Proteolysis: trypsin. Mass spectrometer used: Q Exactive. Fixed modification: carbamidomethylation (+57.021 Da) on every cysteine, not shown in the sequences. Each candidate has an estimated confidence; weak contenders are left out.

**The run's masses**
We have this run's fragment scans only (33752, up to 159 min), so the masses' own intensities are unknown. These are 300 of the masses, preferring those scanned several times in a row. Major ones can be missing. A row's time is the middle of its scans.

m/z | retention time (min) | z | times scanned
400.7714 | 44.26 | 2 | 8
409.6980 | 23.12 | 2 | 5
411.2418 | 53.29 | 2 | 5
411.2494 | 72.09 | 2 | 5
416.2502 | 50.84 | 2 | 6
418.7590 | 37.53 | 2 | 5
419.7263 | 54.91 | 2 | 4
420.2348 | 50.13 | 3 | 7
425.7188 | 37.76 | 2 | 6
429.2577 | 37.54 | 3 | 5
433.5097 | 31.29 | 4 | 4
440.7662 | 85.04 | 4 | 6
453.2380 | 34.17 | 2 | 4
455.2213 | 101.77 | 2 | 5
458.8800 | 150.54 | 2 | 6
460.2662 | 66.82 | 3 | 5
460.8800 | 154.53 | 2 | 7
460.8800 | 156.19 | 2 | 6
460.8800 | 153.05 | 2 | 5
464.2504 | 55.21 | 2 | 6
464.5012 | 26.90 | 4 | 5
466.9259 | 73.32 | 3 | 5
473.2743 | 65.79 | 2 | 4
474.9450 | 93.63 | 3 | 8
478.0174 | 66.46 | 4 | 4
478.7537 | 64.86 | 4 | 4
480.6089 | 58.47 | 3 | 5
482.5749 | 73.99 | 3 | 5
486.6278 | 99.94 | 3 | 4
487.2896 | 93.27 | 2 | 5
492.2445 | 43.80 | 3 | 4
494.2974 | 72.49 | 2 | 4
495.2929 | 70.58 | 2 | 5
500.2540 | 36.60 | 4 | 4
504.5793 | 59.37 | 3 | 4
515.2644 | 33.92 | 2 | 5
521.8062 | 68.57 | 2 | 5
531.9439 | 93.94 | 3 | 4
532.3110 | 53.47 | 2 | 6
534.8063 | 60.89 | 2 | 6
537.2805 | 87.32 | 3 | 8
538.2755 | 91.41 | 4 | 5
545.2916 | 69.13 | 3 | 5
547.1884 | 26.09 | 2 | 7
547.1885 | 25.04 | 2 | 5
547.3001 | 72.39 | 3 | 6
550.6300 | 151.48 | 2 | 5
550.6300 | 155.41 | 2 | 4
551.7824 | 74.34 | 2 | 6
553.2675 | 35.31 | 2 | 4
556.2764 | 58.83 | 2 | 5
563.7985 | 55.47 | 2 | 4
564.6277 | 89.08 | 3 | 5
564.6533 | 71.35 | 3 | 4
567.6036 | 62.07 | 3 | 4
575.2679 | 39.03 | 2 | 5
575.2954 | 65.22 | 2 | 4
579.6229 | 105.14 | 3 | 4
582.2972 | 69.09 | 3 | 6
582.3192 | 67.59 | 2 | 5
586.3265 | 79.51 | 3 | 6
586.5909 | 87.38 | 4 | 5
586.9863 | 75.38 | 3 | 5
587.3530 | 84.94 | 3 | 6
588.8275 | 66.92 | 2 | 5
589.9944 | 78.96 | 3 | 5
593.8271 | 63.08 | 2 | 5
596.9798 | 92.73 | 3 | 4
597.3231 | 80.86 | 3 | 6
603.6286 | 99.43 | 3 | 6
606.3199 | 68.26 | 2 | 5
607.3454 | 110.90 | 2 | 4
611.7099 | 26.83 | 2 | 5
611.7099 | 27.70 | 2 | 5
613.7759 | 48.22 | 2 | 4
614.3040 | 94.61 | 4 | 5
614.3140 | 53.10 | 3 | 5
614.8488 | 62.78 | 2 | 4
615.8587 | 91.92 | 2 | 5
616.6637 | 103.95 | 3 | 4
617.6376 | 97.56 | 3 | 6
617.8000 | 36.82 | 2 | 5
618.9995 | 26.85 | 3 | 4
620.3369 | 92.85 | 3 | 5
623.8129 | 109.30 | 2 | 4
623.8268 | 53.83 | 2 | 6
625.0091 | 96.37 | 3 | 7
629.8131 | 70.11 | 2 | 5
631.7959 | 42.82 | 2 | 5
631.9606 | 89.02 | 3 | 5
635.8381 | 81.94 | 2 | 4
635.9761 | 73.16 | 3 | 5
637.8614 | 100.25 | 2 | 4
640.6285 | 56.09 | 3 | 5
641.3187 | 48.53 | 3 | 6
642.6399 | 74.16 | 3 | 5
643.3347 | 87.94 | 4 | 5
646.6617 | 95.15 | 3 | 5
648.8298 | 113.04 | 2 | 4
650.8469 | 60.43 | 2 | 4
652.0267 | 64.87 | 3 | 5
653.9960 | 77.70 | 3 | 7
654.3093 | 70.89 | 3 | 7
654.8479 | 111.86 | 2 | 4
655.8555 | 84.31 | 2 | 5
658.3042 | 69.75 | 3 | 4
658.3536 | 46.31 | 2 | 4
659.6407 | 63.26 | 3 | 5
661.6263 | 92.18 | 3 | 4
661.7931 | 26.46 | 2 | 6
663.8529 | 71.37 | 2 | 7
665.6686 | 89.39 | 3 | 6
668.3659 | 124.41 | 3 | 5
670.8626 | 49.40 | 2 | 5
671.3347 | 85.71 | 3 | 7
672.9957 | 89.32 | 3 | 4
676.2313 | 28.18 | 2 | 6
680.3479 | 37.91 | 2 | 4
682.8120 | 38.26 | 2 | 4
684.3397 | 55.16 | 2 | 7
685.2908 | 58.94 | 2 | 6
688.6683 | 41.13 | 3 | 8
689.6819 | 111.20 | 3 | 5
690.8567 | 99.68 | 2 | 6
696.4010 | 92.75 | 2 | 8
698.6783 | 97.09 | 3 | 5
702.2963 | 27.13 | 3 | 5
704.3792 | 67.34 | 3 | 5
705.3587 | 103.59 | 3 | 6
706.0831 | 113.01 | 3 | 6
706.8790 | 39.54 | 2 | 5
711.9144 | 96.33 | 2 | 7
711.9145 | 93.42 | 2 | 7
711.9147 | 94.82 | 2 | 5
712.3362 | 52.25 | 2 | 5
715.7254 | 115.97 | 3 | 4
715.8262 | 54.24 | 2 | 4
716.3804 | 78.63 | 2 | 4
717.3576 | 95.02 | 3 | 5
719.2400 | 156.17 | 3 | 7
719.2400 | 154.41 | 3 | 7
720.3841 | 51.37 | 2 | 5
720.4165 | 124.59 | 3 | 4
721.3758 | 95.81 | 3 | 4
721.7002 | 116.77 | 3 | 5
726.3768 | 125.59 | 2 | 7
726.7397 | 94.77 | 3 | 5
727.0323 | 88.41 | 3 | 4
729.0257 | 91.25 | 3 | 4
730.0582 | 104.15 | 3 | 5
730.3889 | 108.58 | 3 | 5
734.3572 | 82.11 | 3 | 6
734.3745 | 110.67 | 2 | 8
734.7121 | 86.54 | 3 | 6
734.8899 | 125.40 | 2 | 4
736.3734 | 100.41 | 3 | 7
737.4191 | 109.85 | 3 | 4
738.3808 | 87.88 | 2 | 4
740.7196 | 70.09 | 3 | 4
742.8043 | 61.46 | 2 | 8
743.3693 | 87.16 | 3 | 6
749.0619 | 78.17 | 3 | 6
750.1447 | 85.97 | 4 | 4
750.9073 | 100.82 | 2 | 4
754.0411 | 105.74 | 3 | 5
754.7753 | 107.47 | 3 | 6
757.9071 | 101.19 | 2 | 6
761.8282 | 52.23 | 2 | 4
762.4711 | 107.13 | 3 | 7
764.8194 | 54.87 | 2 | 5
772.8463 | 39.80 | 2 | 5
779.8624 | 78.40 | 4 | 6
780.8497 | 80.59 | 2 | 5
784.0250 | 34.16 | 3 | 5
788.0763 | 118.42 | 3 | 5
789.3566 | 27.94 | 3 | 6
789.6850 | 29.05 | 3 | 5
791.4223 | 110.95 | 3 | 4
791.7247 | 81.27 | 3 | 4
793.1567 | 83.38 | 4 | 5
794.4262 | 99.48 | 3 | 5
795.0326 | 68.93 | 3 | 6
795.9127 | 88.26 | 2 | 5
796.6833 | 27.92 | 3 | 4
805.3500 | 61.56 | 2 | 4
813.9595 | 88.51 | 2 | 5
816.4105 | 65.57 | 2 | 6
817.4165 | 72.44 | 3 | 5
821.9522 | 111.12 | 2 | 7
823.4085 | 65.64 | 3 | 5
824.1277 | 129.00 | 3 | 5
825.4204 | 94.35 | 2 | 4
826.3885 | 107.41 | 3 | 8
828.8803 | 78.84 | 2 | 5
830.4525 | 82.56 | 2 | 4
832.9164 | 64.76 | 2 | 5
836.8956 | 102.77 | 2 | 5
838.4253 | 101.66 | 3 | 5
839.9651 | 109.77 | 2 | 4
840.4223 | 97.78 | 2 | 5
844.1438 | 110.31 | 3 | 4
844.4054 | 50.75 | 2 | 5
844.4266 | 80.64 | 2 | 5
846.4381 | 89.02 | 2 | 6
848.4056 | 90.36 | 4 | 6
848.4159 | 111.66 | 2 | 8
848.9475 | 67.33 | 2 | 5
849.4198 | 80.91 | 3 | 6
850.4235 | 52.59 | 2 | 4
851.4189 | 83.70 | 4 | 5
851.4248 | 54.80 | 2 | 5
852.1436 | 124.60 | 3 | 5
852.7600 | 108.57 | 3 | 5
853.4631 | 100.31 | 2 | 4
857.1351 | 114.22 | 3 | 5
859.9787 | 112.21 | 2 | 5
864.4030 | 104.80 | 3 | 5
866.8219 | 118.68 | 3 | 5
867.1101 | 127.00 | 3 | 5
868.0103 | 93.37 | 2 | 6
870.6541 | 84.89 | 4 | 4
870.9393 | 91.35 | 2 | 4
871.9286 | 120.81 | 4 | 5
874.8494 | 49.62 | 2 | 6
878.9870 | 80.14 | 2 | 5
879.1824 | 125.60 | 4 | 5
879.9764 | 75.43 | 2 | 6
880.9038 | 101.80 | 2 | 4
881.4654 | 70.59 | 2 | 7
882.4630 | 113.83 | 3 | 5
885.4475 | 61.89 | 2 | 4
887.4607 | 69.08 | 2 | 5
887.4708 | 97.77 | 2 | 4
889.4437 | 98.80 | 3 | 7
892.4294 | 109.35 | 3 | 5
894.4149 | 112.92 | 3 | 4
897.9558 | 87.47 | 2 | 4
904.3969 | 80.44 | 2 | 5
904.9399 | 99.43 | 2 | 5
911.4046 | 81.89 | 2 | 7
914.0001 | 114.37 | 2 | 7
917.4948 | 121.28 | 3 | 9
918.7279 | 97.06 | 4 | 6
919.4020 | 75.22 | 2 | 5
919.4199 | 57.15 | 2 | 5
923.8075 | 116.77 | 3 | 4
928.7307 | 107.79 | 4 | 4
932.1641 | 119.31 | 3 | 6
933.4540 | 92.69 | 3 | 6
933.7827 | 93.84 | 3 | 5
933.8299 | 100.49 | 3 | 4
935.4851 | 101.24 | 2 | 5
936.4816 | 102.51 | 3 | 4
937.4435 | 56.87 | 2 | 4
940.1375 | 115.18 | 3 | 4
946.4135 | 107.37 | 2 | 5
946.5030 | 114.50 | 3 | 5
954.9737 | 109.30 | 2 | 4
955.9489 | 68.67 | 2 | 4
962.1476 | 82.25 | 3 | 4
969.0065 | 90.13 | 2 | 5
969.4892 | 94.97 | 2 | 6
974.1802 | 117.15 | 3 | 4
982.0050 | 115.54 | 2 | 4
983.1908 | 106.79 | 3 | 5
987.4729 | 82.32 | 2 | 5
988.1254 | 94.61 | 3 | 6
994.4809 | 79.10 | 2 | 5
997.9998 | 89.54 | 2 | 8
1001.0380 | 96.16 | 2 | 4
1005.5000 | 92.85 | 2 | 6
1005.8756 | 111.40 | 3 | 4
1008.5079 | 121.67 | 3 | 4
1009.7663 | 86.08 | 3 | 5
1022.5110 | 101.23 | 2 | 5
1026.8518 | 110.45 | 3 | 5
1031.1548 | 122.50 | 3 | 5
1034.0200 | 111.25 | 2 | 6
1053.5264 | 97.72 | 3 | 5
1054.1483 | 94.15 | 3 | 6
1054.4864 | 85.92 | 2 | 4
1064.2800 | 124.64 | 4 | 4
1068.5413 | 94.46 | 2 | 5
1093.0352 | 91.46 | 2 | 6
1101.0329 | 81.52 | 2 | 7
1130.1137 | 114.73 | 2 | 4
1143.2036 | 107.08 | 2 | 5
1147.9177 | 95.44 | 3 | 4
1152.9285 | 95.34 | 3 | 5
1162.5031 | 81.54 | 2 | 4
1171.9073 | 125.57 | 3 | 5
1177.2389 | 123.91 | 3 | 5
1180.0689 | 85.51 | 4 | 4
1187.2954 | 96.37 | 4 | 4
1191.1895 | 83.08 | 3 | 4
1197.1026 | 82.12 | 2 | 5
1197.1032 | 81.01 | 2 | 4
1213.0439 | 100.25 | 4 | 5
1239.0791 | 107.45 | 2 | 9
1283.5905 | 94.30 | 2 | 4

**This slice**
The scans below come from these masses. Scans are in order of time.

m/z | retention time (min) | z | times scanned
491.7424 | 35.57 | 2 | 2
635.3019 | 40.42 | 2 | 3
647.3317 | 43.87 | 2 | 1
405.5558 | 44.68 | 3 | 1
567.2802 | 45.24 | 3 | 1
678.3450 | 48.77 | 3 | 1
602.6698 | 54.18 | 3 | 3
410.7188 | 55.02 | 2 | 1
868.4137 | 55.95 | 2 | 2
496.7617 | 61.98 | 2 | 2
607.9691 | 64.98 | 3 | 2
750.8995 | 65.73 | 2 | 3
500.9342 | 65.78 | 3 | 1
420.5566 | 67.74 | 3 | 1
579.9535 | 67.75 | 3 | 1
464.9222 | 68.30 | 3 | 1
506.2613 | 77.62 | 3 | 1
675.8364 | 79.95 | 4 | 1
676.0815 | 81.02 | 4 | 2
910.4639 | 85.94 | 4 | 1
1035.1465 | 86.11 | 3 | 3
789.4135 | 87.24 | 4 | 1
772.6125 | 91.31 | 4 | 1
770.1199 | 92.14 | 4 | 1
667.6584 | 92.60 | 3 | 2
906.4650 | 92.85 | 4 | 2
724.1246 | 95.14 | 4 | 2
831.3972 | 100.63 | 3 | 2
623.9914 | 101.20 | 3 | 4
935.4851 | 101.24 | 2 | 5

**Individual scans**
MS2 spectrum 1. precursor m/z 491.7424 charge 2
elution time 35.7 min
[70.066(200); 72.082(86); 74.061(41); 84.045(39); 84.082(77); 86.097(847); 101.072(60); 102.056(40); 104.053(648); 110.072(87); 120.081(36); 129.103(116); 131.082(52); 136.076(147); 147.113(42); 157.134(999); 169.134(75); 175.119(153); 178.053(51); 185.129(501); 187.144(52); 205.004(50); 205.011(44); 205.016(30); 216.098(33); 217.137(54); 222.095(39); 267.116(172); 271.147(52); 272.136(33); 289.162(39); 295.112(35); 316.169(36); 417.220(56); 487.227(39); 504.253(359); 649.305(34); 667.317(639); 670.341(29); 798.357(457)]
Putative peptide: ALMYSQNR
Match probability: 99%
Ion assignments: 175.119 is y1, 289.162 is y2, 417.220 is y3, 504.253 is y4, 667.317 is y5, 798.357 is y6, 185.129 is b2, 316.169 is b3, 272.136 is y2-NH3, 487.227 is y4-NH3, 649.305 is y5-H2O, 157.134 is a2, 216.098 is int. SQ, 267.116 is int. MY-CO, 295.112 is int. MY, 84.045 is Q-NH3 immonium, 86.097 is L/I immonium, 101.072 is Q immonium, 104.053 is M immonium, 136.076 is Y immonium

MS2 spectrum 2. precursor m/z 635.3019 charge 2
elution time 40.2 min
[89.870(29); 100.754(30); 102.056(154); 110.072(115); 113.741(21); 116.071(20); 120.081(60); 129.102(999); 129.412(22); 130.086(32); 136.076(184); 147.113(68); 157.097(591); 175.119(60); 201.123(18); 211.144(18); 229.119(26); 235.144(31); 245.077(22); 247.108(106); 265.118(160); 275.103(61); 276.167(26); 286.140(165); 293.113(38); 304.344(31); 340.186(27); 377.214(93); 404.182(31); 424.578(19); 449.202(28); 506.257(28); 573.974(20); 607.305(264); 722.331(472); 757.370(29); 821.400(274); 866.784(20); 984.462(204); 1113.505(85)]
Putative peptide: GVEYVDTETTR
Match probability: 99%
Ion assignments: 175.119 is y1, 276.167 is y2, 377.214 is y3, 506.257 is y4, 607.305 is y5, 722.331 is y6, 821.400 is y7, 984.462 is y8, 1113.505 is y9, 157.097 is b2, 286.140 is b3, 449.202 is b4, 129.102 is a2, 201.123 is int. VE-CO, 229.119 is int. VE, 265.118 is int. EY-CO, 275.103 is int. EY-H2O, 293.113 is int. EY, 102.056 is E immonium, 136.076 is Y immonium

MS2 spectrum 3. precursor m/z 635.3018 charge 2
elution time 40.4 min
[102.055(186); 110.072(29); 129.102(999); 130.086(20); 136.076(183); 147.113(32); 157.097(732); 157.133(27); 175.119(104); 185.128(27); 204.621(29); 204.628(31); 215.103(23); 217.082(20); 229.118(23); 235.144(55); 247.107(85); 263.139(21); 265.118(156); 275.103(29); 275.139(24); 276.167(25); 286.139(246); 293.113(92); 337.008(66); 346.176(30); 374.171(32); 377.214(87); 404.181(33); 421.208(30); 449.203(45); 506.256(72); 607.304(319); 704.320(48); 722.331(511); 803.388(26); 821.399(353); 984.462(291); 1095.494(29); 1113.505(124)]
Same precursor as scan 2 and at about the same time. Recurring here: that scan's y2, y3, y4, y5, y6, y7, y8 and y9.
Putative peptide: GVEYVDTETTR
Match probability: 99%
Ion assignments: 175.119 is y1, 276.167 is y2, 377.214 is y3, 506.256 is y4, 607.304 is y5, 722.331 is y6, 821.399 is y7, 984.462 is y8, 1113.505 is y9, 157.097 is b2, 286.139 is b3, 449.203 is b4, 704.320 is y6-H2O, 803.388 is y7-H2O, 129.102 is a2, 421.208 is a4, 215.103 is int. VD, 217.082 is int. DT, 229.118 is int. VE, 235.144 is int. YV-CO, 263.139 is int. YV, 265.118 is int. EY-CO, 275.103 is int. EY-H2O, 293.113 is int. EY, 102.055 is E immonium, 136.076 is Y immonium

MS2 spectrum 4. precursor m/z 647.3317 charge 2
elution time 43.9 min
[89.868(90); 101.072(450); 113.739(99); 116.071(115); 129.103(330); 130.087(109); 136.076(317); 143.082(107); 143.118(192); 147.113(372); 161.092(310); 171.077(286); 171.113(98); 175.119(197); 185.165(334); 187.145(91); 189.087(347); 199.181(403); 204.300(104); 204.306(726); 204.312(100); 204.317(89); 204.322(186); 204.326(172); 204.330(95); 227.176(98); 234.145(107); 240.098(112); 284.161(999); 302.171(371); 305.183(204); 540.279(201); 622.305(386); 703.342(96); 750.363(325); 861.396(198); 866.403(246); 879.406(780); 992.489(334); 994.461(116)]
Putative peptide: STLLEQTSEASK
Match probability: 99%
Ion assignments: 147.113 is y1, 234.145 is y2, 305.183 is y3, 622.305 is y6, 750.363 is y7, 879.406 is y8, 992.489 is y9, 189.087 is b2, 302.171 is b3, 129.103 is y1-H2O, 130.087 is y1-NH3, 861.396 is y8-H2O, 171.077 is b2-H2O, 284.161 is b3-H2O, 161.092 is a2, 199.181 is int. LL-CO, 227.176 is int. LL, 101.072 is Q immonium

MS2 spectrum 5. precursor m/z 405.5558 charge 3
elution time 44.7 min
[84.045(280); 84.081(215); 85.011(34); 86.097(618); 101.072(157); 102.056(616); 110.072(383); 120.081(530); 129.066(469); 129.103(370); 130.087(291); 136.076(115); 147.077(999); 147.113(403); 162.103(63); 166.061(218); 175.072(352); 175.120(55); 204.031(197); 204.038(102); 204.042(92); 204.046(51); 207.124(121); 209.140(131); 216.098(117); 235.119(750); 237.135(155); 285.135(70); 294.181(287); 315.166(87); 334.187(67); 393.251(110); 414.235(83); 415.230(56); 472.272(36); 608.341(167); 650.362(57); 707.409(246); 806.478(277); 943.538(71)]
Putative peptide: SSPHVVSQVFK
Match probability: 99%
Ion assignments: 147.113 is y1, 294.181 is y2, 393.251 is y3, 608.341 is y5, 707.409 is y6, 806.478 is y7, 943.538 is y8, 472.272 is y8²⁺, 175.072 is b2, 129.103 is y1-H2O, 130.087 is y1-NH3, 147.077 is a2, 207.124 is int. PH-CO, 209.140 is int. HV-CO, 216.098 is int. SQ, 235.119 is int. PH, 237.135 is int. HV, 315.166 is int. VSQ, 334.187 is int. PHV, 414.235 is int. VVSQ, 84.045 is Q-NH3 immonium, 84.081 is K-NH3 immonium, 101.072 is Q immonium, 110.072 is H immonium, 120.081 is F immonium

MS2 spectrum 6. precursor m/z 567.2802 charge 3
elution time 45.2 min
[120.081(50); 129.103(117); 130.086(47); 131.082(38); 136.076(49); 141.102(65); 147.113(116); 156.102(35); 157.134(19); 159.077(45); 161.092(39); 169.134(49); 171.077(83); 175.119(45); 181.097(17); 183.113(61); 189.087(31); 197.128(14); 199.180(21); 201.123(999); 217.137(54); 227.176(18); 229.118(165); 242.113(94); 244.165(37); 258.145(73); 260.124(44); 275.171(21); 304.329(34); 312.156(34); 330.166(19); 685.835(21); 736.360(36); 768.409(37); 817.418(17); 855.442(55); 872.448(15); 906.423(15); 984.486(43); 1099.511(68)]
Putative peptide: DLTSALDESHRAEQK
Match probability: 99%
Ion assignments: 147.113 is y1, 275.171 is y2, 768.409 is y6, 855.442 is y7, 984.486 is y8, 1099.511 is y9, 685.835 is y12²⁺, 736.360 is y13²⁺, 229.118 is b2, 330.166 is b3, 129.103 is y1-H2O, 130.086 is y1-NH3, 258.145 is y2-NH3, 312.156 is b3-H2O, 201.123 is a2, 131.082 is int. SA-CO, 159.077 is int. SA, 161.092 is int. TS-CO, 171.077 is int. TS-H2O, 189.087 is int. TS, 242.113 is int. TSA-H2O, 260.124 is int. TSA

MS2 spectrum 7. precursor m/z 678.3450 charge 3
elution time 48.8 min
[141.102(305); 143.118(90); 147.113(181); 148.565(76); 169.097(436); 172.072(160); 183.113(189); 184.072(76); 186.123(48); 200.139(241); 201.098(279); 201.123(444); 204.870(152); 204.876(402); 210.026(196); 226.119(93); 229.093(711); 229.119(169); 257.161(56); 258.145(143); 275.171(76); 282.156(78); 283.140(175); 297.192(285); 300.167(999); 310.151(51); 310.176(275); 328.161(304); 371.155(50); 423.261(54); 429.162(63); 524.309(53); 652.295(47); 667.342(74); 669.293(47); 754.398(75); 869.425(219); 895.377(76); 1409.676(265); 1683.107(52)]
Putative peptide: GGGGVPAKPTGDAVDTETIYK
Match probability: 99%
Ion assignments: 147.113 is y1, 310.176 is y2, 423.261 is y3, 524.309 is y4, 754.398 is y6, 869.425 is y7, 1409.676 is y13, 172.072 is b3, 229.093 is b4, 328.161 is b5, 310.151 is b5-H2O, 201.098 is a4, 300.167 is a5, 297.192 is int. PAK, 371.155 is int. PTGD

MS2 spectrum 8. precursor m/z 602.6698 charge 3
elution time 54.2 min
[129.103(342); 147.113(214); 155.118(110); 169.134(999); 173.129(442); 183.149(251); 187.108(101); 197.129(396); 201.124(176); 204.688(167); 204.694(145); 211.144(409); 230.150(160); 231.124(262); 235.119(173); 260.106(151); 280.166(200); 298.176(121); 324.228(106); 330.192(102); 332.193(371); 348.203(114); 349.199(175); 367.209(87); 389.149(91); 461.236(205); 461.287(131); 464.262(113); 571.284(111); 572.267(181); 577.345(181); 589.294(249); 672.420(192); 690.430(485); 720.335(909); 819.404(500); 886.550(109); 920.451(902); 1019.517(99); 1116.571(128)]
Putative peptide: not identified

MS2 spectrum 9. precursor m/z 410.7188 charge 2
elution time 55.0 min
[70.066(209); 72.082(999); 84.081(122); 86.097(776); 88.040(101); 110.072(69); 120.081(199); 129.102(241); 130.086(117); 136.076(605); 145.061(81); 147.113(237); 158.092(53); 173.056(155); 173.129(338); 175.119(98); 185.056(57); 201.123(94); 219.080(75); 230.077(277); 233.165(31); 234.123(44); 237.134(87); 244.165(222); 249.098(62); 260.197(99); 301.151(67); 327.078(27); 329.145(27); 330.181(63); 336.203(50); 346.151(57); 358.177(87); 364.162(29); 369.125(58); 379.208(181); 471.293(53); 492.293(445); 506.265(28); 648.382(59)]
Putative peptide: DGGVLFGR
Match probability: 99%
Ion assignments: 175.119 is y1, 379.208 is y3, 492.293 is y4, 648.382 is y6, 173.056 is b2, 230.077 is b3, 329.145 is b4, 158.092 is y1-NH3, 88.040 is a1, 145.061 is a2, 301.151 is a4, 72.082 is V immonium, 86.097 is L/I immonium, 120.081 is F immonium

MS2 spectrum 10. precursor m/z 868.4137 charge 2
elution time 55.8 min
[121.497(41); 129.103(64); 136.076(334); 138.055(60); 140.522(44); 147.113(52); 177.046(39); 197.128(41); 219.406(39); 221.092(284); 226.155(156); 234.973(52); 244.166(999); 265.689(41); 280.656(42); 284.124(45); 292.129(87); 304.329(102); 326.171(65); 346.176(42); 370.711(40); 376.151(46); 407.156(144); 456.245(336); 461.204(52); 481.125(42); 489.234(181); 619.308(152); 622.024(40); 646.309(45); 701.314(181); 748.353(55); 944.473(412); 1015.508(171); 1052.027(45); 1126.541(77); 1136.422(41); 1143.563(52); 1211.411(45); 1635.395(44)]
Putative peptide: YGADSVQAPVEYPDPK
Match probability: 99%
Ion assignments: 147.113 is y1, 244.166 is y2, 456.245 is y4, 619.308 is y5, 748.353 is y6, 944.473 is y8, 1015.508 is y9, 1143.563 is y10, 221.092 is b2, 292.129 is b3, 407.156 is b4, 129.103 is y1-H2O, 226.155 is y2-H2O, 1126.541 is y10-NH3, 197.128 is int. PV, 326.171 is int. PVE, 376.151 is int. YPD, 489.234 is int. PVEY, 701.314 is int. PVEYPD, 136.076 is Y immonium

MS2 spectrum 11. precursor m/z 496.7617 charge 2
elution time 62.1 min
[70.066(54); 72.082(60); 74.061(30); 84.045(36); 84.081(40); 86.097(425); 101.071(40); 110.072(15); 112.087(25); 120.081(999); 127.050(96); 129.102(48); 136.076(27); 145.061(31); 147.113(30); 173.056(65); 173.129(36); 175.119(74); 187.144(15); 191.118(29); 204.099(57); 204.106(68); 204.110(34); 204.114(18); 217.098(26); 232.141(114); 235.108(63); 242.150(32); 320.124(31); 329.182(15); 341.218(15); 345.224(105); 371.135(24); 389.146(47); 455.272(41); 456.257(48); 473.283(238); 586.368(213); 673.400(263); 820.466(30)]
Putative peptide: GDFSIQIGR
Match probability: 99%
Ion assignments: 175.119 is y1, 232.141 is y2, 345.224 is y3, 473.283 is y4, 586.368 is y5, 673.400 is y6, 820.466 is y7, 173.056 is b2, 320.124 is b3, 455.272 is y4-H2O, 456.257 is y4-NH3, 389.146 is b4-H2O, 145.061 is a2, 217.098 is int. FS-H2O, 235.108 is int. FS, 242.150 is int. IQ, 329.182 is int. SIQ, 84.045 is Q-NH3 immonium, 86.097 is L/I immonium, 101.071 is Q immonium, 112.087 is R-NH3 immonium, 120.081 is F immonium

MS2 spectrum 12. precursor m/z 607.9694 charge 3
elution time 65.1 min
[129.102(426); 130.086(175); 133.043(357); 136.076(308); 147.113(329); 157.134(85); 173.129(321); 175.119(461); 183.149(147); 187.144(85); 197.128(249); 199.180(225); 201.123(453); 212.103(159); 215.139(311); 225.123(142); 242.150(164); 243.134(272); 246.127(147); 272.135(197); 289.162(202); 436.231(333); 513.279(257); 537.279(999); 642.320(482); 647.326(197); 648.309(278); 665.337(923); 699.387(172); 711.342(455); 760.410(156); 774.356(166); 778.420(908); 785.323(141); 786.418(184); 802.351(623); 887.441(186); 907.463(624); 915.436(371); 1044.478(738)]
Putative peptide: QRLDECLELQTFNR
Match probability: 99%
Ion assignments: 175.119 is y1, 289.162 is y2, 436.231 is y3, 537.279 is y4, 665.337 is y5, 778.420 is y6, 907.463 is y7, 513.279 is b4, 642.320 is b5, 802.351 is b6, 915.436 is b7, 1044.478 is b8, 272.135 is y2-NH3, 647.326 is y5-H2O, 648.309 is y5-NH3, 760.410 is y6-H2O, 785.323 is b6-NH3, 774.356 is a6, 887.441 is a7, 215.139 is int. LE-CO, 225.123 is int. LE-H2O, 242.150 is int. LQ, 243.134 is int. LE, 133.043 is C(cam) immonium

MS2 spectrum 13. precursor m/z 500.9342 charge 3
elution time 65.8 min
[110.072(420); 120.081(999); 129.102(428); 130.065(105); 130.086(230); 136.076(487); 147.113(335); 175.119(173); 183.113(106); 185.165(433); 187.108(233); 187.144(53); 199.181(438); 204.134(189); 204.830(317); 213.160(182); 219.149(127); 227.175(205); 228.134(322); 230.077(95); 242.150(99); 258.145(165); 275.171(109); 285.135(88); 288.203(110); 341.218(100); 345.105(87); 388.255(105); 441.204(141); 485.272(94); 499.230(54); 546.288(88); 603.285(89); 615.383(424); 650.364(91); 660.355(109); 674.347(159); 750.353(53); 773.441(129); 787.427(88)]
Putative peptide: LVDNDDTILNLQK
Match probability: 90%
Ion assignments: 147.113 is y1, 275.171 is y2, 388.255 is y3, 615.383 is y5, 213.160 is b2, 129.102 is y1-H2O, 130.086 is y1-NH3, 258.145 is y2-NH3, 485.272 is y4-NH3, 185.165 is a2, 341.218 is int. ILN, 345.105 is int. DND

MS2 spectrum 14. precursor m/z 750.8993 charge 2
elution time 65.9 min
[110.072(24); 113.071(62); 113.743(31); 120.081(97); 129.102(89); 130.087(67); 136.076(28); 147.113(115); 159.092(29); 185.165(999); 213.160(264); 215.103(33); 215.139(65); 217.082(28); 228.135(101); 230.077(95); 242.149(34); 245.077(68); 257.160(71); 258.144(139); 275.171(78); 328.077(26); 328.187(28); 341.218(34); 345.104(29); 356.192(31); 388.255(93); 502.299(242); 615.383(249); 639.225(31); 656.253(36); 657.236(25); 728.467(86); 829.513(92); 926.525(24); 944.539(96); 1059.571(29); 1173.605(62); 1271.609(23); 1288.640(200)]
The same neutral mass as scan 13, in a different charge state and at about the same time. Recurring here: that scan's b2, y1, y2, y3 and y5.
Putative peptide: LVDNDDTILNLQK
Match probability: 99%
Ion assignments: 147.113 is y1, 275.171 is y2, 388.255 is y3, 502.299 is y4, 615.383 is y5, 728.467 is y6, 829.513 is y7, 944.539 is y8, 1059.571 is y9, 1173.605 is y10, 1288.640 is y11, 213.160 is b2, 328.187 is b3, 129.102 is y1-H2O, 130.087 is y1-NH3, 257.160 is y2-H2O, 258.144 is y2-NH3, 926.525 is y8-H2O, 1271.609 is y11-NH3, 185.165 is a2, 215.103 is int. VD, 215.139 is int. TI, 217.082 is int. DT, 228.135 is int. LN, 230.077 is int. DN, 242.149 is int. LQ, 341.218 is int. ILN, 345.104 is int. DND, 356.192 is int. NLQ

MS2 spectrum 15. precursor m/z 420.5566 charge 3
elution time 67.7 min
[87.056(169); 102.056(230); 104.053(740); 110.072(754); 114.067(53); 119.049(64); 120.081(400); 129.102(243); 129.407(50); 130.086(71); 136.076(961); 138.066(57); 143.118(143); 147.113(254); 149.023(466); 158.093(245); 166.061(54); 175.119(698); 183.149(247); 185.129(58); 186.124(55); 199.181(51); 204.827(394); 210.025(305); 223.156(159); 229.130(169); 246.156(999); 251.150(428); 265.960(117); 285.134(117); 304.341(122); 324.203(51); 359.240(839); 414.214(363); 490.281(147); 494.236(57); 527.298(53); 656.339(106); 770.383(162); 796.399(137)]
Putative peptide: YLHLENMLAR
Match probability: 99%
Ion assignments: 175.119 is y1, 246.156 is y2, 359.240 is y3, 490.281 is y4, 414.214 is b3, 527.298 is b4, 656.339 is b5, 770.383 is b6, 158.093 is y1-NH3, 229.130 is y2-NH3, 185.129 is int. LA, 223.156 is int. LH-CO, 251.150 is int. LH, 494.236 is int. HLEN, 87.056 is N immonium, 102.056 is E immonium, 104.053 is M immonium, 110.072 is H immonium, 136.076 is Y immonium

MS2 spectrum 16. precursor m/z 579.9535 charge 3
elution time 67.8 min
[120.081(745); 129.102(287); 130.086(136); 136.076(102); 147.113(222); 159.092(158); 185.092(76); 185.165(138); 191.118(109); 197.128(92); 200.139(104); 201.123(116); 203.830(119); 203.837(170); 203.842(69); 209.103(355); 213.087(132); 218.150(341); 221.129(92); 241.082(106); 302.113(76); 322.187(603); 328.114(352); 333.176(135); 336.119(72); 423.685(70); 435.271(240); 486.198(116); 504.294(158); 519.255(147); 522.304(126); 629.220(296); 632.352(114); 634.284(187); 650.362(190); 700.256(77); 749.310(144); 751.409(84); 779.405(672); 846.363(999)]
Putative peptide: AHLLSQEIPDDWDAK
Match probability: 99%
Ion assignments: 147.113 is y1, 218.150 is y2, 333.176 is y3, 519.255 is y4, 634.284 is y5, 749.310 is y6, 846.363 is y7, 423.685 is y7²⁺, 209.103 is b2, 322.187 is b3, 435.271 is b4, 522.304 is b5, 650.362 is b6, 779.405 is b7, 129.102 is y1-H2O, 130.086 is y1-NH3, 200.139 is y2-H2O, 201.123 is y2-NH3, 504.294 is b5-H2O, 632.352 is b6-H2O, 751.409 is a7, 185.092 is int. PD-CO, 213.087 is int. PD, 302.113 is int. DW, 328.114 is int. PDD, 629.220 is int. PDDWD, 700.256 is int. PDDWDA, 159.092 is W immonium

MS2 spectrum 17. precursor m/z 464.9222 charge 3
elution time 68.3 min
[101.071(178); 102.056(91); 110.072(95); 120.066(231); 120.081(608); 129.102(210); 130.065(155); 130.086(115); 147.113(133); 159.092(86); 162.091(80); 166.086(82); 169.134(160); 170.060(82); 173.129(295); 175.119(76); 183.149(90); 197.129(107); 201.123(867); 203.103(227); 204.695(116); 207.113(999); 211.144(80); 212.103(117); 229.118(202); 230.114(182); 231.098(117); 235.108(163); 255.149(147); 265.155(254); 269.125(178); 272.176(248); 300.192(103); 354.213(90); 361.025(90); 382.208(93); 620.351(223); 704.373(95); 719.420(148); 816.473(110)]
Putative peptide: SFVELIEHYKK
Match probability: 90%
Ion assignments: 147.113 is y1, 704.373 is y5, 235.108 is b2, 129.102 is y1-H2O, 130.086 is y1-NH3, 207.113 is a2, 102.056 is E immonium, 110.072 is H immonium, 120.081 is F immonium

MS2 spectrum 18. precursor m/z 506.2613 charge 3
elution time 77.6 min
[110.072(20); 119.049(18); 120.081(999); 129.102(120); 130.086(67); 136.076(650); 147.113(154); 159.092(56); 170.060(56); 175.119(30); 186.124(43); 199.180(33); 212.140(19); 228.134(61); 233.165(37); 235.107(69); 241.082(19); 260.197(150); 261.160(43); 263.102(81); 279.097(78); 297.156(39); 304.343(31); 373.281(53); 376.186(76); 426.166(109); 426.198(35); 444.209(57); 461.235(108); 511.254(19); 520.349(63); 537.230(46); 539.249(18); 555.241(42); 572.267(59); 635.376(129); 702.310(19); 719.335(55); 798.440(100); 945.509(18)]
Putative peptide: KGEEQFYDFIIK
Match probability: 99%
Ion assignments: 147.113 is y1, 260.197 is y2, 373.281 is y3, 520.349 is y4, 635.376 is y5, 798.440 is y6, 945.509 is y7, 186.124 is b2, 444.209 is b4, 572.267 is b5, 719.335 is b6, 129.102 is y1-H2O, 130.086 is y1-NH3, 297.156 is b3-H2O, 426.198 is b4-H2O, 555.241 is b5-NH3, 702.310 is b6-NH3, 233.165 is int. FI-CO, 235.107 is int. DF-CO, 261.160 is int. FI, 263.102 is int. DF, 279.097 is int. YD, 376.186 is int. DFI, 426.166 is int. FYD, 539.249 is int. YDFI, 120.081 is F immonium, 136.076 is Y immonium

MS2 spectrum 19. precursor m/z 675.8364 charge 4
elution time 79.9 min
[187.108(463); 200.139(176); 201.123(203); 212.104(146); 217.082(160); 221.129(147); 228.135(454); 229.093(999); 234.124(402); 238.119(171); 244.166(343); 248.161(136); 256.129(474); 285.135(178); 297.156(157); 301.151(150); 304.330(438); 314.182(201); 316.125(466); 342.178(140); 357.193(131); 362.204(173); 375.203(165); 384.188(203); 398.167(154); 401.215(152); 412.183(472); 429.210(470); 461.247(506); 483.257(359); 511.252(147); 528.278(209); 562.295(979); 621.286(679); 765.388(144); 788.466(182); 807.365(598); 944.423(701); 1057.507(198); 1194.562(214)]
Putative peptide: VSGGNLPGTFTTVQFHLHWGSDNTK
Match probability: 90%
Ion assignments: 248.161 is y2, 362.204 is y3, 621.286 is y6, 807.365 is y7, 944.423 is y8, 1057.507 is y9, 1194.562 is y10, 187.108 is b2, 301.151 is b4, 528.278 is b6, 398.167 is b5-NH3, 511.252 is b6-NH3, 765.388 is b9-H2O, 229.093 is int. GGN, 238.119 is int. PGT-H2O, 256.129 is int. PGT, 316.125 is int. SGGN, 342.178 is int. GGNL, 375.203 is int. VQF

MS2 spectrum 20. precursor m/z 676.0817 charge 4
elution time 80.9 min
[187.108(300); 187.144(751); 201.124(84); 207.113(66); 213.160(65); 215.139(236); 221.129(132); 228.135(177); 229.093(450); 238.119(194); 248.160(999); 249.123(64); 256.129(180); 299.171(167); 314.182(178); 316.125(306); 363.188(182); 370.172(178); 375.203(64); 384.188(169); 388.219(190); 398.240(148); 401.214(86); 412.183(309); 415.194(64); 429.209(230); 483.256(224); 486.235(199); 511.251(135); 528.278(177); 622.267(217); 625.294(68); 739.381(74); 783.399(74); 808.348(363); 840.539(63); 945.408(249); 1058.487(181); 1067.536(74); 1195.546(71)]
Compared with scan 19, the neutral mass is about 0.98 Da heavier. The peaks in common include that scan's b2, b6 and y2. Shifted by that mass: scan 19's y3 to 363.188, y6 to 622.267, y7 to 808.348, y8 to 945.408, y9 to 1058.487.
Putative peptide: VSGGNLPGTFTTVQFHLHWGSDN(deam)TK
Match probability: 90%
Ion assignments: 248.160 is y2, 363.188 is y3, 622.267 is y6, 808.348 is y7, 945.408 is y8, 1058.487 is y9, 1195.546 is y10, 187.108 is b2, 415.194 is b5, 528.278 is b6, 783.399 is b9, 511.251 is b6-NH3, 229.093 is int. GGN, 238.119 is int. PGT-H2O, 256.129 is int. PGT, 316.125 is int. SGGN, 375.203 is int. VQF

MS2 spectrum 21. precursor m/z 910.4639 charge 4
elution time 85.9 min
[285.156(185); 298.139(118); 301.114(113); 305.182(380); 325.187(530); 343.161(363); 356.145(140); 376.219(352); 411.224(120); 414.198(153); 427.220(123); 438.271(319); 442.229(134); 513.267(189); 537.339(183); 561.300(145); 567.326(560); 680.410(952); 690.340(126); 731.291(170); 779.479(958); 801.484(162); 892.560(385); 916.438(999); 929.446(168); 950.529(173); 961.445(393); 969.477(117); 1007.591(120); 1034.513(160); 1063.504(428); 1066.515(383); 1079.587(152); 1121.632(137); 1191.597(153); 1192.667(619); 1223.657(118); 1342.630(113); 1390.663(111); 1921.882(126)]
Putative peptide: GGKPNLIVLDNAVTDPLPEELM(ox)DKFPEEGQAGTK
Match probability: 90%
Ion assignments: 305.182 is y3, 376.219 is y4, 561.300 is y6, 690.340 is y7, 916.438 is y9, 1063.504 is y10, 1191.597 is y11, 1921.882 is y17, 961.445 is y17²⁺, 1066.515 is y19²⁺, 567.326 is b6, 680.410 is b7, 779.479 is b8, 892.560 is b9, 1007.591 is b10, 1121.632 is b11, 1192.667 is b12, 929.446 is y17-CH4SO²⁺, 1034.513 is y19-CH4SO²⁺, 438.271 is b9-NH3²⁺, 285.156 is int. NAV, 301.114 is int. DNA, 325.187 is int. PNL, 343.161 is int. LDN, 356.145 is int. PEE, 414.198 is int. LDNA, 427.220 is int. TDPL, 442.229 is int. VLDN, 537.339 is int. PNLIV, 731.291 is int. PEELM(ox)D

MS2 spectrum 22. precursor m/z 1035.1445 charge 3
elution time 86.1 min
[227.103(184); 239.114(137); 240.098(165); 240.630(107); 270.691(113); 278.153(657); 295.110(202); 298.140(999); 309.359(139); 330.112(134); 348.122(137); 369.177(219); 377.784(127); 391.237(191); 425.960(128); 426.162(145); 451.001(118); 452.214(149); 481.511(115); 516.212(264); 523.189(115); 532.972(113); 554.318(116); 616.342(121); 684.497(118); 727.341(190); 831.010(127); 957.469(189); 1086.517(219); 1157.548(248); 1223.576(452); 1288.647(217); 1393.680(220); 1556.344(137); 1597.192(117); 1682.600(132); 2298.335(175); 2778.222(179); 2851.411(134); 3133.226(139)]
Putative peptide: APEAM(ox)FQPSFLGMESAGIHETTYNSIMK
Match probability: 80%
Could also be: APEAMFQPSFLGM(ox)ESAGIHETTYNSIMK (5%)
These differ only in where the modification sits.
Ion assignments (best match): 278.153 is y2, 391.237 is y3, 957.469 is y8, 1086.517 is y9, 1223.576 is y10, 1393.680 is y12, 298.140 is b3, 369.177 is b4, 516.212 is b5, 452.214 is b5-CH4SO, 727.341 is b7-CH4SO, 227.103 is int. PE, 295.110 is int. M(ox)F, 330.112 is int. EAM(ox)-H2O, 348.122 is int. EAM(ox)

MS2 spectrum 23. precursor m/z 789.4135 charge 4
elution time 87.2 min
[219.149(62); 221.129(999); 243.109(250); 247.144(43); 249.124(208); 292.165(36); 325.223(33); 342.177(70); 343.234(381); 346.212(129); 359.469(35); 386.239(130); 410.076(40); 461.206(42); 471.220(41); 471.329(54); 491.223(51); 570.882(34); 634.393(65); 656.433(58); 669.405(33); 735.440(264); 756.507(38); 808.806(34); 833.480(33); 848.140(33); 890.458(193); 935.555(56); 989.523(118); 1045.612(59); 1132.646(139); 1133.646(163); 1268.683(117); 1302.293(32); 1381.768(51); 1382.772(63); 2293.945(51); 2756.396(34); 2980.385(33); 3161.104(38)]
Putative peptide: TFNQVEIKPEMVGHYLGEFSITYKPVK
Match probability: 90%
Ion assignments: 343.234 is y3, 471.329 is y4, 634.393 is y5, 735.440 is y6, 935.555 is y8, 1268.683 is y11, 1381.768 is y12, 249.124 is b2, 491.223 is b4, 325.223 is y3-H2O, 221.129 is a2, 243.109 is int. NQ, 292.165 is int. YK, 342.177 is int. NQV, 471.220 is int. NQVE, 1382.772 is y12 13C

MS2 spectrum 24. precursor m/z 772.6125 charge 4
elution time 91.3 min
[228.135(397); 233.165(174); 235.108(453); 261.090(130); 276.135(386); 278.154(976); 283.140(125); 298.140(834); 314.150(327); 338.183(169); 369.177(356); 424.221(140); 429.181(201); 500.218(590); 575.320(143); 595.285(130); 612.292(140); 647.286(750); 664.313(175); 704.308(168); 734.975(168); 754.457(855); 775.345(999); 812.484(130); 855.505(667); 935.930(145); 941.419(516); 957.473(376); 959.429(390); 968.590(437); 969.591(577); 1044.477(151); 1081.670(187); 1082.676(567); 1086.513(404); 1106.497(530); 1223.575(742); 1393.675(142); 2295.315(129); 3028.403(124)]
Putative peptide: APEAMFQPSFLGMESAGIHETTYNSIMK
Match probability: 85%
Could also be: other (15%)
Ion assignments: 278.154 is y2, 957.473 is y8, 1086.513 is y9, 1223.575 is y10, 612.292 is y10²⁺, 1393.675 is y12, 298.140 is b3, 369.177 is b4, 500.218 is b5, 647.286 is b6, 775.345 is b7, 959.429 is b9, 1106.497 is b10, 941.419 is b9-H2O, 235.108 is int. SF, 261.090 is int. ME, 276.135 is int. FQ, 429.181 is int. PEAM, 704.308 is int. PEAMFQ

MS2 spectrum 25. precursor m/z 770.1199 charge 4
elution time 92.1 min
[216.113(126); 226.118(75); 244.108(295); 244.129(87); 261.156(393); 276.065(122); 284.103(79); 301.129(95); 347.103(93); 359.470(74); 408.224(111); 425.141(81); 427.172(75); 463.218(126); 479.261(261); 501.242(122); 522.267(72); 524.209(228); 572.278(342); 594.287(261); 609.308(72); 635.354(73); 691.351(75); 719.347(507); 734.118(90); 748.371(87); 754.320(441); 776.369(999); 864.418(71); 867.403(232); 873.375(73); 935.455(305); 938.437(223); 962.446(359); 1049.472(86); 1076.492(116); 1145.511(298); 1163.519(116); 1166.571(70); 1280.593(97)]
Putative peptide: NRTEAFGWNSIIVDGHDVQALCDAFNK
Match probability: 99%
Ion assignments: 261.156 is y2, 408.224 is y3, 479.261 is y4, 594.287 is y5, 754.320 is y6, 867.403 is y7, 938.437 is y8, 1280.593 is y11, 501.242 is b4, 572.278 is b5, 719.347 is b6, 776.369 is b7, 962.446 is b8, 1076.492 is b9, 1163.519 is b10, 244.129 is y2-NH3, 1049.472 is y9-NH3, 1145.511 is b10-H2O, 691.351 is a6, 748.371 is a7, 216.113 is int. GW-CO, 244.108 is int. GW, 276.065 is int. CD, 301.129 is int. WN, 347.103 is int. CDA, 425.141 is int. DGHD

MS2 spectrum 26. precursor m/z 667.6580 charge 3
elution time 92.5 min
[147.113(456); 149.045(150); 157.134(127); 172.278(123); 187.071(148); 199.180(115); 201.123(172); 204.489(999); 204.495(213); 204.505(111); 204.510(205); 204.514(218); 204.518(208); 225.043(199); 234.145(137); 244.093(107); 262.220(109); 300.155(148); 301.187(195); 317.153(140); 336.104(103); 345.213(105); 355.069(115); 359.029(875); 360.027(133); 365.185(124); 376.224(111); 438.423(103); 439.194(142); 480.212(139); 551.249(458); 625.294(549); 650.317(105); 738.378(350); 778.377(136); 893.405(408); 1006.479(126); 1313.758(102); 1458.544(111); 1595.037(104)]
Putative peptide: QNVDPALADALDGAVADMSK
Match probability: 75%
Could also be: other (25%)
Ion assignments: 147.113 is y1, 234.145 is y2, 365.185 is y3, 480.212 is y4, 551.249 is y5, 650.317 is y6, 778.377 is y8, 893.405 is y9, 1006.479 is y10, 625.294 is b6, 738.378 is b7, 439.194 is b4-H2O, 244.093 is int. DGA, 300.155 is int. LAD

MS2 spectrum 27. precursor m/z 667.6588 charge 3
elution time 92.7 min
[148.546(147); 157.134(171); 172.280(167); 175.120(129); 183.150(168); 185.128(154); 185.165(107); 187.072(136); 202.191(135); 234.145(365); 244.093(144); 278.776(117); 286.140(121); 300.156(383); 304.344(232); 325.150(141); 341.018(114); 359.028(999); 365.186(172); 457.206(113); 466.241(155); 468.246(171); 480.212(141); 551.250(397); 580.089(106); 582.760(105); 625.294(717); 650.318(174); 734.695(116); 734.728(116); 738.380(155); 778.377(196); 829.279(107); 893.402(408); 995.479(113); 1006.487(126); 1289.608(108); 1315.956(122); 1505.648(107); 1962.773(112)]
Putative peptide: QNVDPALADALDGAVADMSK
Match probability: 75%
Could also be: other (25%)
Ion assignments: 234.145 is y2, 365.186 is y3, 480.212 is y4, 551.250 is y5, 650.318 is y6, 778.377 is y8, 893.402 is y9, 1006.487 is y10, 457.206 is b4, 625.294 is b6, 738.380 is b7, 995.479 is b10, 325.150 is b3-NH3, 157.134 is int. AL-CO, 185.128 is int. AL, 187.072 is int. AD, 244.093 is int. DGA, 286.140 is int. LDG, 300.156 is int. LAD, 468.246 is int. PALAD

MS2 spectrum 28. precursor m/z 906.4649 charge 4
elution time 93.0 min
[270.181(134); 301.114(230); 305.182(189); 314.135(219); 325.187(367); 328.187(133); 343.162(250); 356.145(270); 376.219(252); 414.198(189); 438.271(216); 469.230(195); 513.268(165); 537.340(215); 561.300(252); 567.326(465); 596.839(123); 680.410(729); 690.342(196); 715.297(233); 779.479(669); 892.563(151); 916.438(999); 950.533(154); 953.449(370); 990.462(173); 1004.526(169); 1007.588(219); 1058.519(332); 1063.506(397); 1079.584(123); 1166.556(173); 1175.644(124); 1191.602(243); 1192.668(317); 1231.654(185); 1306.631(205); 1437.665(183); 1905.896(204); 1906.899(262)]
Against scan 21, the neutral mass is about 16.00 Da lighter. Shared peaks include scan 21's b12, y3, y4, y6, y7, y9, y10 and y11. Moved by the same mass, divided by the ion's charge: that scan's y17 to 1905.896, y17²⁺ to 953.449, y19²⁺ to 1058.519.
Putative peptide: GGKPNLIVLDNAVTDPLPEELMDKFPEEGQAGTK
Match probability: 99%
Ion assignments: 305.182 is y3, 376.219 is y4, 561.300 is y6, 690.342 is y7, 916.438 is y9, 1063.506 is y10, 1191.602 is y11, 1306.631 is y12, 1437.665 is y13, 1905.896 is y17, 953.449 is y17²⁺, 1058.519 is y19²⁺, 1166.556 is y21²⁺, 567.326 is b6, 680.410 is b7, 779.479 is b8, 892.563 is b9, 1007.588 is b10, 1192.668 is b12, 596.839 is b12²⁺, 438.271 is b9-NH3²⁺, 1175.644 is b12-NH3, 301.114 is int. DNA, 314.135 is int. TDP, 325.187 is int. PNL, 328.187 is int. VLD, 343.162 is int. LDN, 356.145 is int. PEE, 414.198 is int. LDNA, 469.230 is int. LPEE, 537.340 is int. PNLIV, 715.297 is int. PEELMD, 1906.899 is y17 13C

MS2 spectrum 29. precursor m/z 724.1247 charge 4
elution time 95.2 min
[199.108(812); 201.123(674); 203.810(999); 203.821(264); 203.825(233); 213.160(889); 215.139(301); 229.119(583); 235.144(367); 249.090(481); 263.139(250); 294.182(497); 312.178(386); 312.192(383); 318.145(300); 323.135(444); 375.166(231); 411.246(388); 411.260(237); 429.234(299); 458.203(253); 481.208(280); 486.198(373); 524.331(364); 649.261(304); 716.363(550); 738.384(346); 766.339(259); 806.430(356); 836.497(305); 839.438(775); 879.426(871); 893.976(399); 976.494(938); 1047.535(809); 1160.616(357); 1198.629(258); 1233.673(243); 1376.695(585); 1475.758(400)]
Putative peptide: VLEGPGYYVEPTIVTDLAHDAEIVHR
Match probability: 99%
Ion assignments: 312.178 is y2, 411.246 is y3, 524.331 is y4, 839.438 is y7, 976.494 is y8, 1047.535 is y9, 1160.616 is y10, 1376.695 is y12, 1475.758 is y13, 738.384 is y13²⁺, 893.976 is y16²⁺, 213.160 is b2, 716.363 is b7, 879.426 is b8, 199.108 is int. PT, 201.123 is int. VT, 215.139 is int. TI, 229.119 is int. VE, 235.144 is int. YV-CO, 263.139 is int. YV, 294.182 is int. PTI-H2O, 312.192 is int. PTI, 318.145 is int. PGY, 375.166 is int. GPGY, 411.260 is int. PTIV, 429.234 is int. IVTD, 481.208 is int. PGYY

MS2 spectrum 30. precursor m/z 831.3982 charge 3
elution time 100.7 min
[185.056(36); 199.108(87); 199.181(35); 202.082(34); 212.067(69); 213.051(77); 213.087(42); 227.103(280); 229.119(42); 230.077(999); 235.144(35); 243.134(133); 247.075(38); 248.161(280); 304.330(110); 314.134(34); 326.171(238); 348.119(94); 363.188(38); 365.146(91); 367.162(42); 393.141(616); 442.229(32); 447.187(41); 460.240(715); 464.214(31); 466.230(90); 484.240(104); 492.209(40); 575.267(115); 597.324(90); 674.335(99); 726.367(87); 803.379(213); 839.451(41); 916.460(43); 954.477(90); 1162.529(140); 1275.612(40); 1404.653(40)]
Putative peptide: DNYVPEVSAIELDMIEVDPDTK
Match probability: 99%
Ion assignments: 248.161 is y2, 363.188 is y3, 460.240 is y4, 575.267 is y5, 674.335 is y6, 803.379 is y7, 916.460 is y8, 1162.529 is y10, 1275.612 is y11, 1404.653 is y12, 230.077 is b2, 393.141 is b3, 492.209 is b4, 442.229 is y4-H2O, 212.067 is b2-H2O, 213.051 is b2-NH3, 202.082 is a2, 365.146 is a3, 464.214 is a4, 199.108 is int. PE-CO, 213.087 is int. DP, 227.103 is int. PE, 229.119 is int. EV, 243.134 is int. IE, 247.075 is int. DM, 314.134 is int. PDT, 326.171 is int. VPE, 484.240 is int. PEVSA, 597.324 is int. PEVSAI

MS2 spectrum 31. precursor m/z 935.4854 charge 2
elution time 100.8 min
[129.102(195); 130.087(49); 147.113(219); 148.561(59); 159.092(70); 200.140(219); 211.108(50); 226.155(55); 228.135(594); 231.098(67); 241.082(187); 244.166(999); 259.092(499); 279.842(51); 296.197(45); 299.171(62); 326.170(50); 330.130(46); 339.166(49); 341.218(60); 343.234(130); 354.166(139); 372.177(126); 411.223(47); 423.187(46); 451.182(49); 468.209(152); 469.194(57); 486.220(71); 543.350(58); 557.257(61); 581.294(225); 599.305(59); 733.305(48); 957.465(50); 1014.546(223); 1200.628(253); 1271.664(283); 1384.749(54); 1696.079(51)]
Putative peptide: EEINLAWDEVQSLVPK
Match probability: 99%
Ion assignments: 147.113 is y1, 244.166 is y2, 343.234 is y3, 543.350 is y5, 1014.546 is y9, 1200.628 is y10, 1271.664 is y11, 1384.749 is y12, 259.092 is b2, 372.177 is b3, 486.220 is b4, 599.305 is b5, 129.102 is y1-H2O, 130.087 is y1-NH3, 226.155 is y2-H2O, 241.082 is b2-H2O, 354.166 is b3-H2O, 468.209 is b4-H2O, 469.194 is b4-NH3, 581.294 is b5-H2O, 231.098 is a2, 200.140 is int. IN-CO, 228.135 is int. IN, 299.171 is int. NLA, 341.218 is int. INL, 159.092 is W immonium

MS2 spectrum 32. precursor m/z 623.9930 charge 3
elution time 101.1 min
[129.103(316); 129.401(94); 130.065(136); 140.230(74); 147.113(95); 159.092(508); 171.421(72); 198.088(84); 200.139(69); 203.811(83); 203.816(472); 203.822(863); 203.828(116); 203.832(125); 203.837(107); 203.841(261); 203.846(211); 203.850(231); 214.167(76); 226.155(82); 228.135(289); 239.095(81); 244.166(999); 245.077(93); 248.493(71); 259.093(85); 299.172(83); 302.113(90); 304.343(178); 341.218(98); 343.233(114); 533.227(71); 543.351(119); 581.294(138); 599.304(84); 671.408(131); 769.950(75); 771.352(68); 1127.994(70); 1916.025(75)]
Same neutral mass as scan 31, at another charge and at about the same time. Shared peaks include that scan's b2, b5, y1, y2, y3 and y5.
Putative peptide: EEINLAWDEVQSLVPK
Match probability: 90%
Ion assignments: 147.113 is y1, 244.166 is y2, 343.233 is y3, 543.351 is y5, 671.408 is y6, 259.093 is b2, 599.304 is b5, 129.103 is y1-H2O, 226.155 is y2-H2O, 581.294 is b5-H2O, 299.172 is int. NLA, 341.218 is int. INL, 159.092 is W immonium

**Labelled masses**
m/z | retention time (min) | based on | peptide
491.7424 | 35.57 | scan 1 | ALMYSQNR
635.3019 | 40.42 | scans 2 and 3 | GVEYVDTETTR
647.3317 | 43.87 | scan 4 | STLLEQTSEASK
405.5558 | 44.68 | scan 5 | SSPHVVSQVFK
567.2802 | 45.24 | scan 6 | DLTSALDESHRAEQK
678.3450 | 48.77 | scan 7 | GGGGVPAKPTGDAVDTETIYK
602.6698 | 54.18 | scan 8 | no label
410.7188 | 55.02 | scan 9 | DGGVLFGR
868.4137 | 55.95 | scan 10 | YGADSVQAPVEYPDPK
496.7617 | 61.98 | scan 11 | GDFSIQIGR
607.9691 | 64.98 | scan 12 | QRLDECLELQTFNR
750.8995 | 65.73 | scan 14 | LVDNDDTILNLQK
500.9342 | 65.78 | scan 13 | LVDNDDTILNLQK
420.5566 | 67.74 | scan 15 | YLHLENMLAR
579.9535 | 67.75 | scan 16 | AHLLSQEIPDDWDAK
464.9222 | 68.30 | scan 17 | SFVELIEHYKK
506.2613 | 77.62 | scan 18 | KGEEQFYDFIIK
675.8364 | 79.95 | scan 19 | VSGGNLPGTFTTVQFHLHWGSDNTK
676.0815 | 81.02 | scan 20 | VSGGNLPGTFTTVQFHLHWGSDN(deam)TK
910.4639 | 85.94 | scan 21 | GGKPNLIVLDNAVTDPLPEELM(ox)DKFPEEGQAGTK
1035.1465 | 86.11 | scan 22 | APEAM(ox)FQPSFLGMESAGIHETTYNSIMK (site uncertain)
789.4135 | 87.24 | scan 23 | TFNQVEIKPEMVGHYLGEFSITYKPVK
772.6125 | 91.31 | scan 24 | APEAMFQPSFLGMESAGIHETTYNSIMK
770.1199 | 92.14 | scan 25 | NRTEAFGWNSIIVDGHDVQALCDAFNK
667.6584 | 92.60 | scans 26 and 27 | QNVDPALADALDGAVADMSK (uncertain)
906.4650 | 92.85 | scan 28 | GGKPNLIVLDNAVTDPLPEELMDKFPEEGQAGTK
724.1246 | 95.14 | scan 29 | VLEGPGYYVEPTIVTDLAHDAEIVHR
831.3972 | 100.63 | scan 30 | DNYVPEVSAIELDMIEVDPDTK
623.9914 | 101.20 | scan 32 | EEINLAWDEVQSLVPK
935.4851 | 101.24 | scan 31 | EEINLAWDEVQSLVPK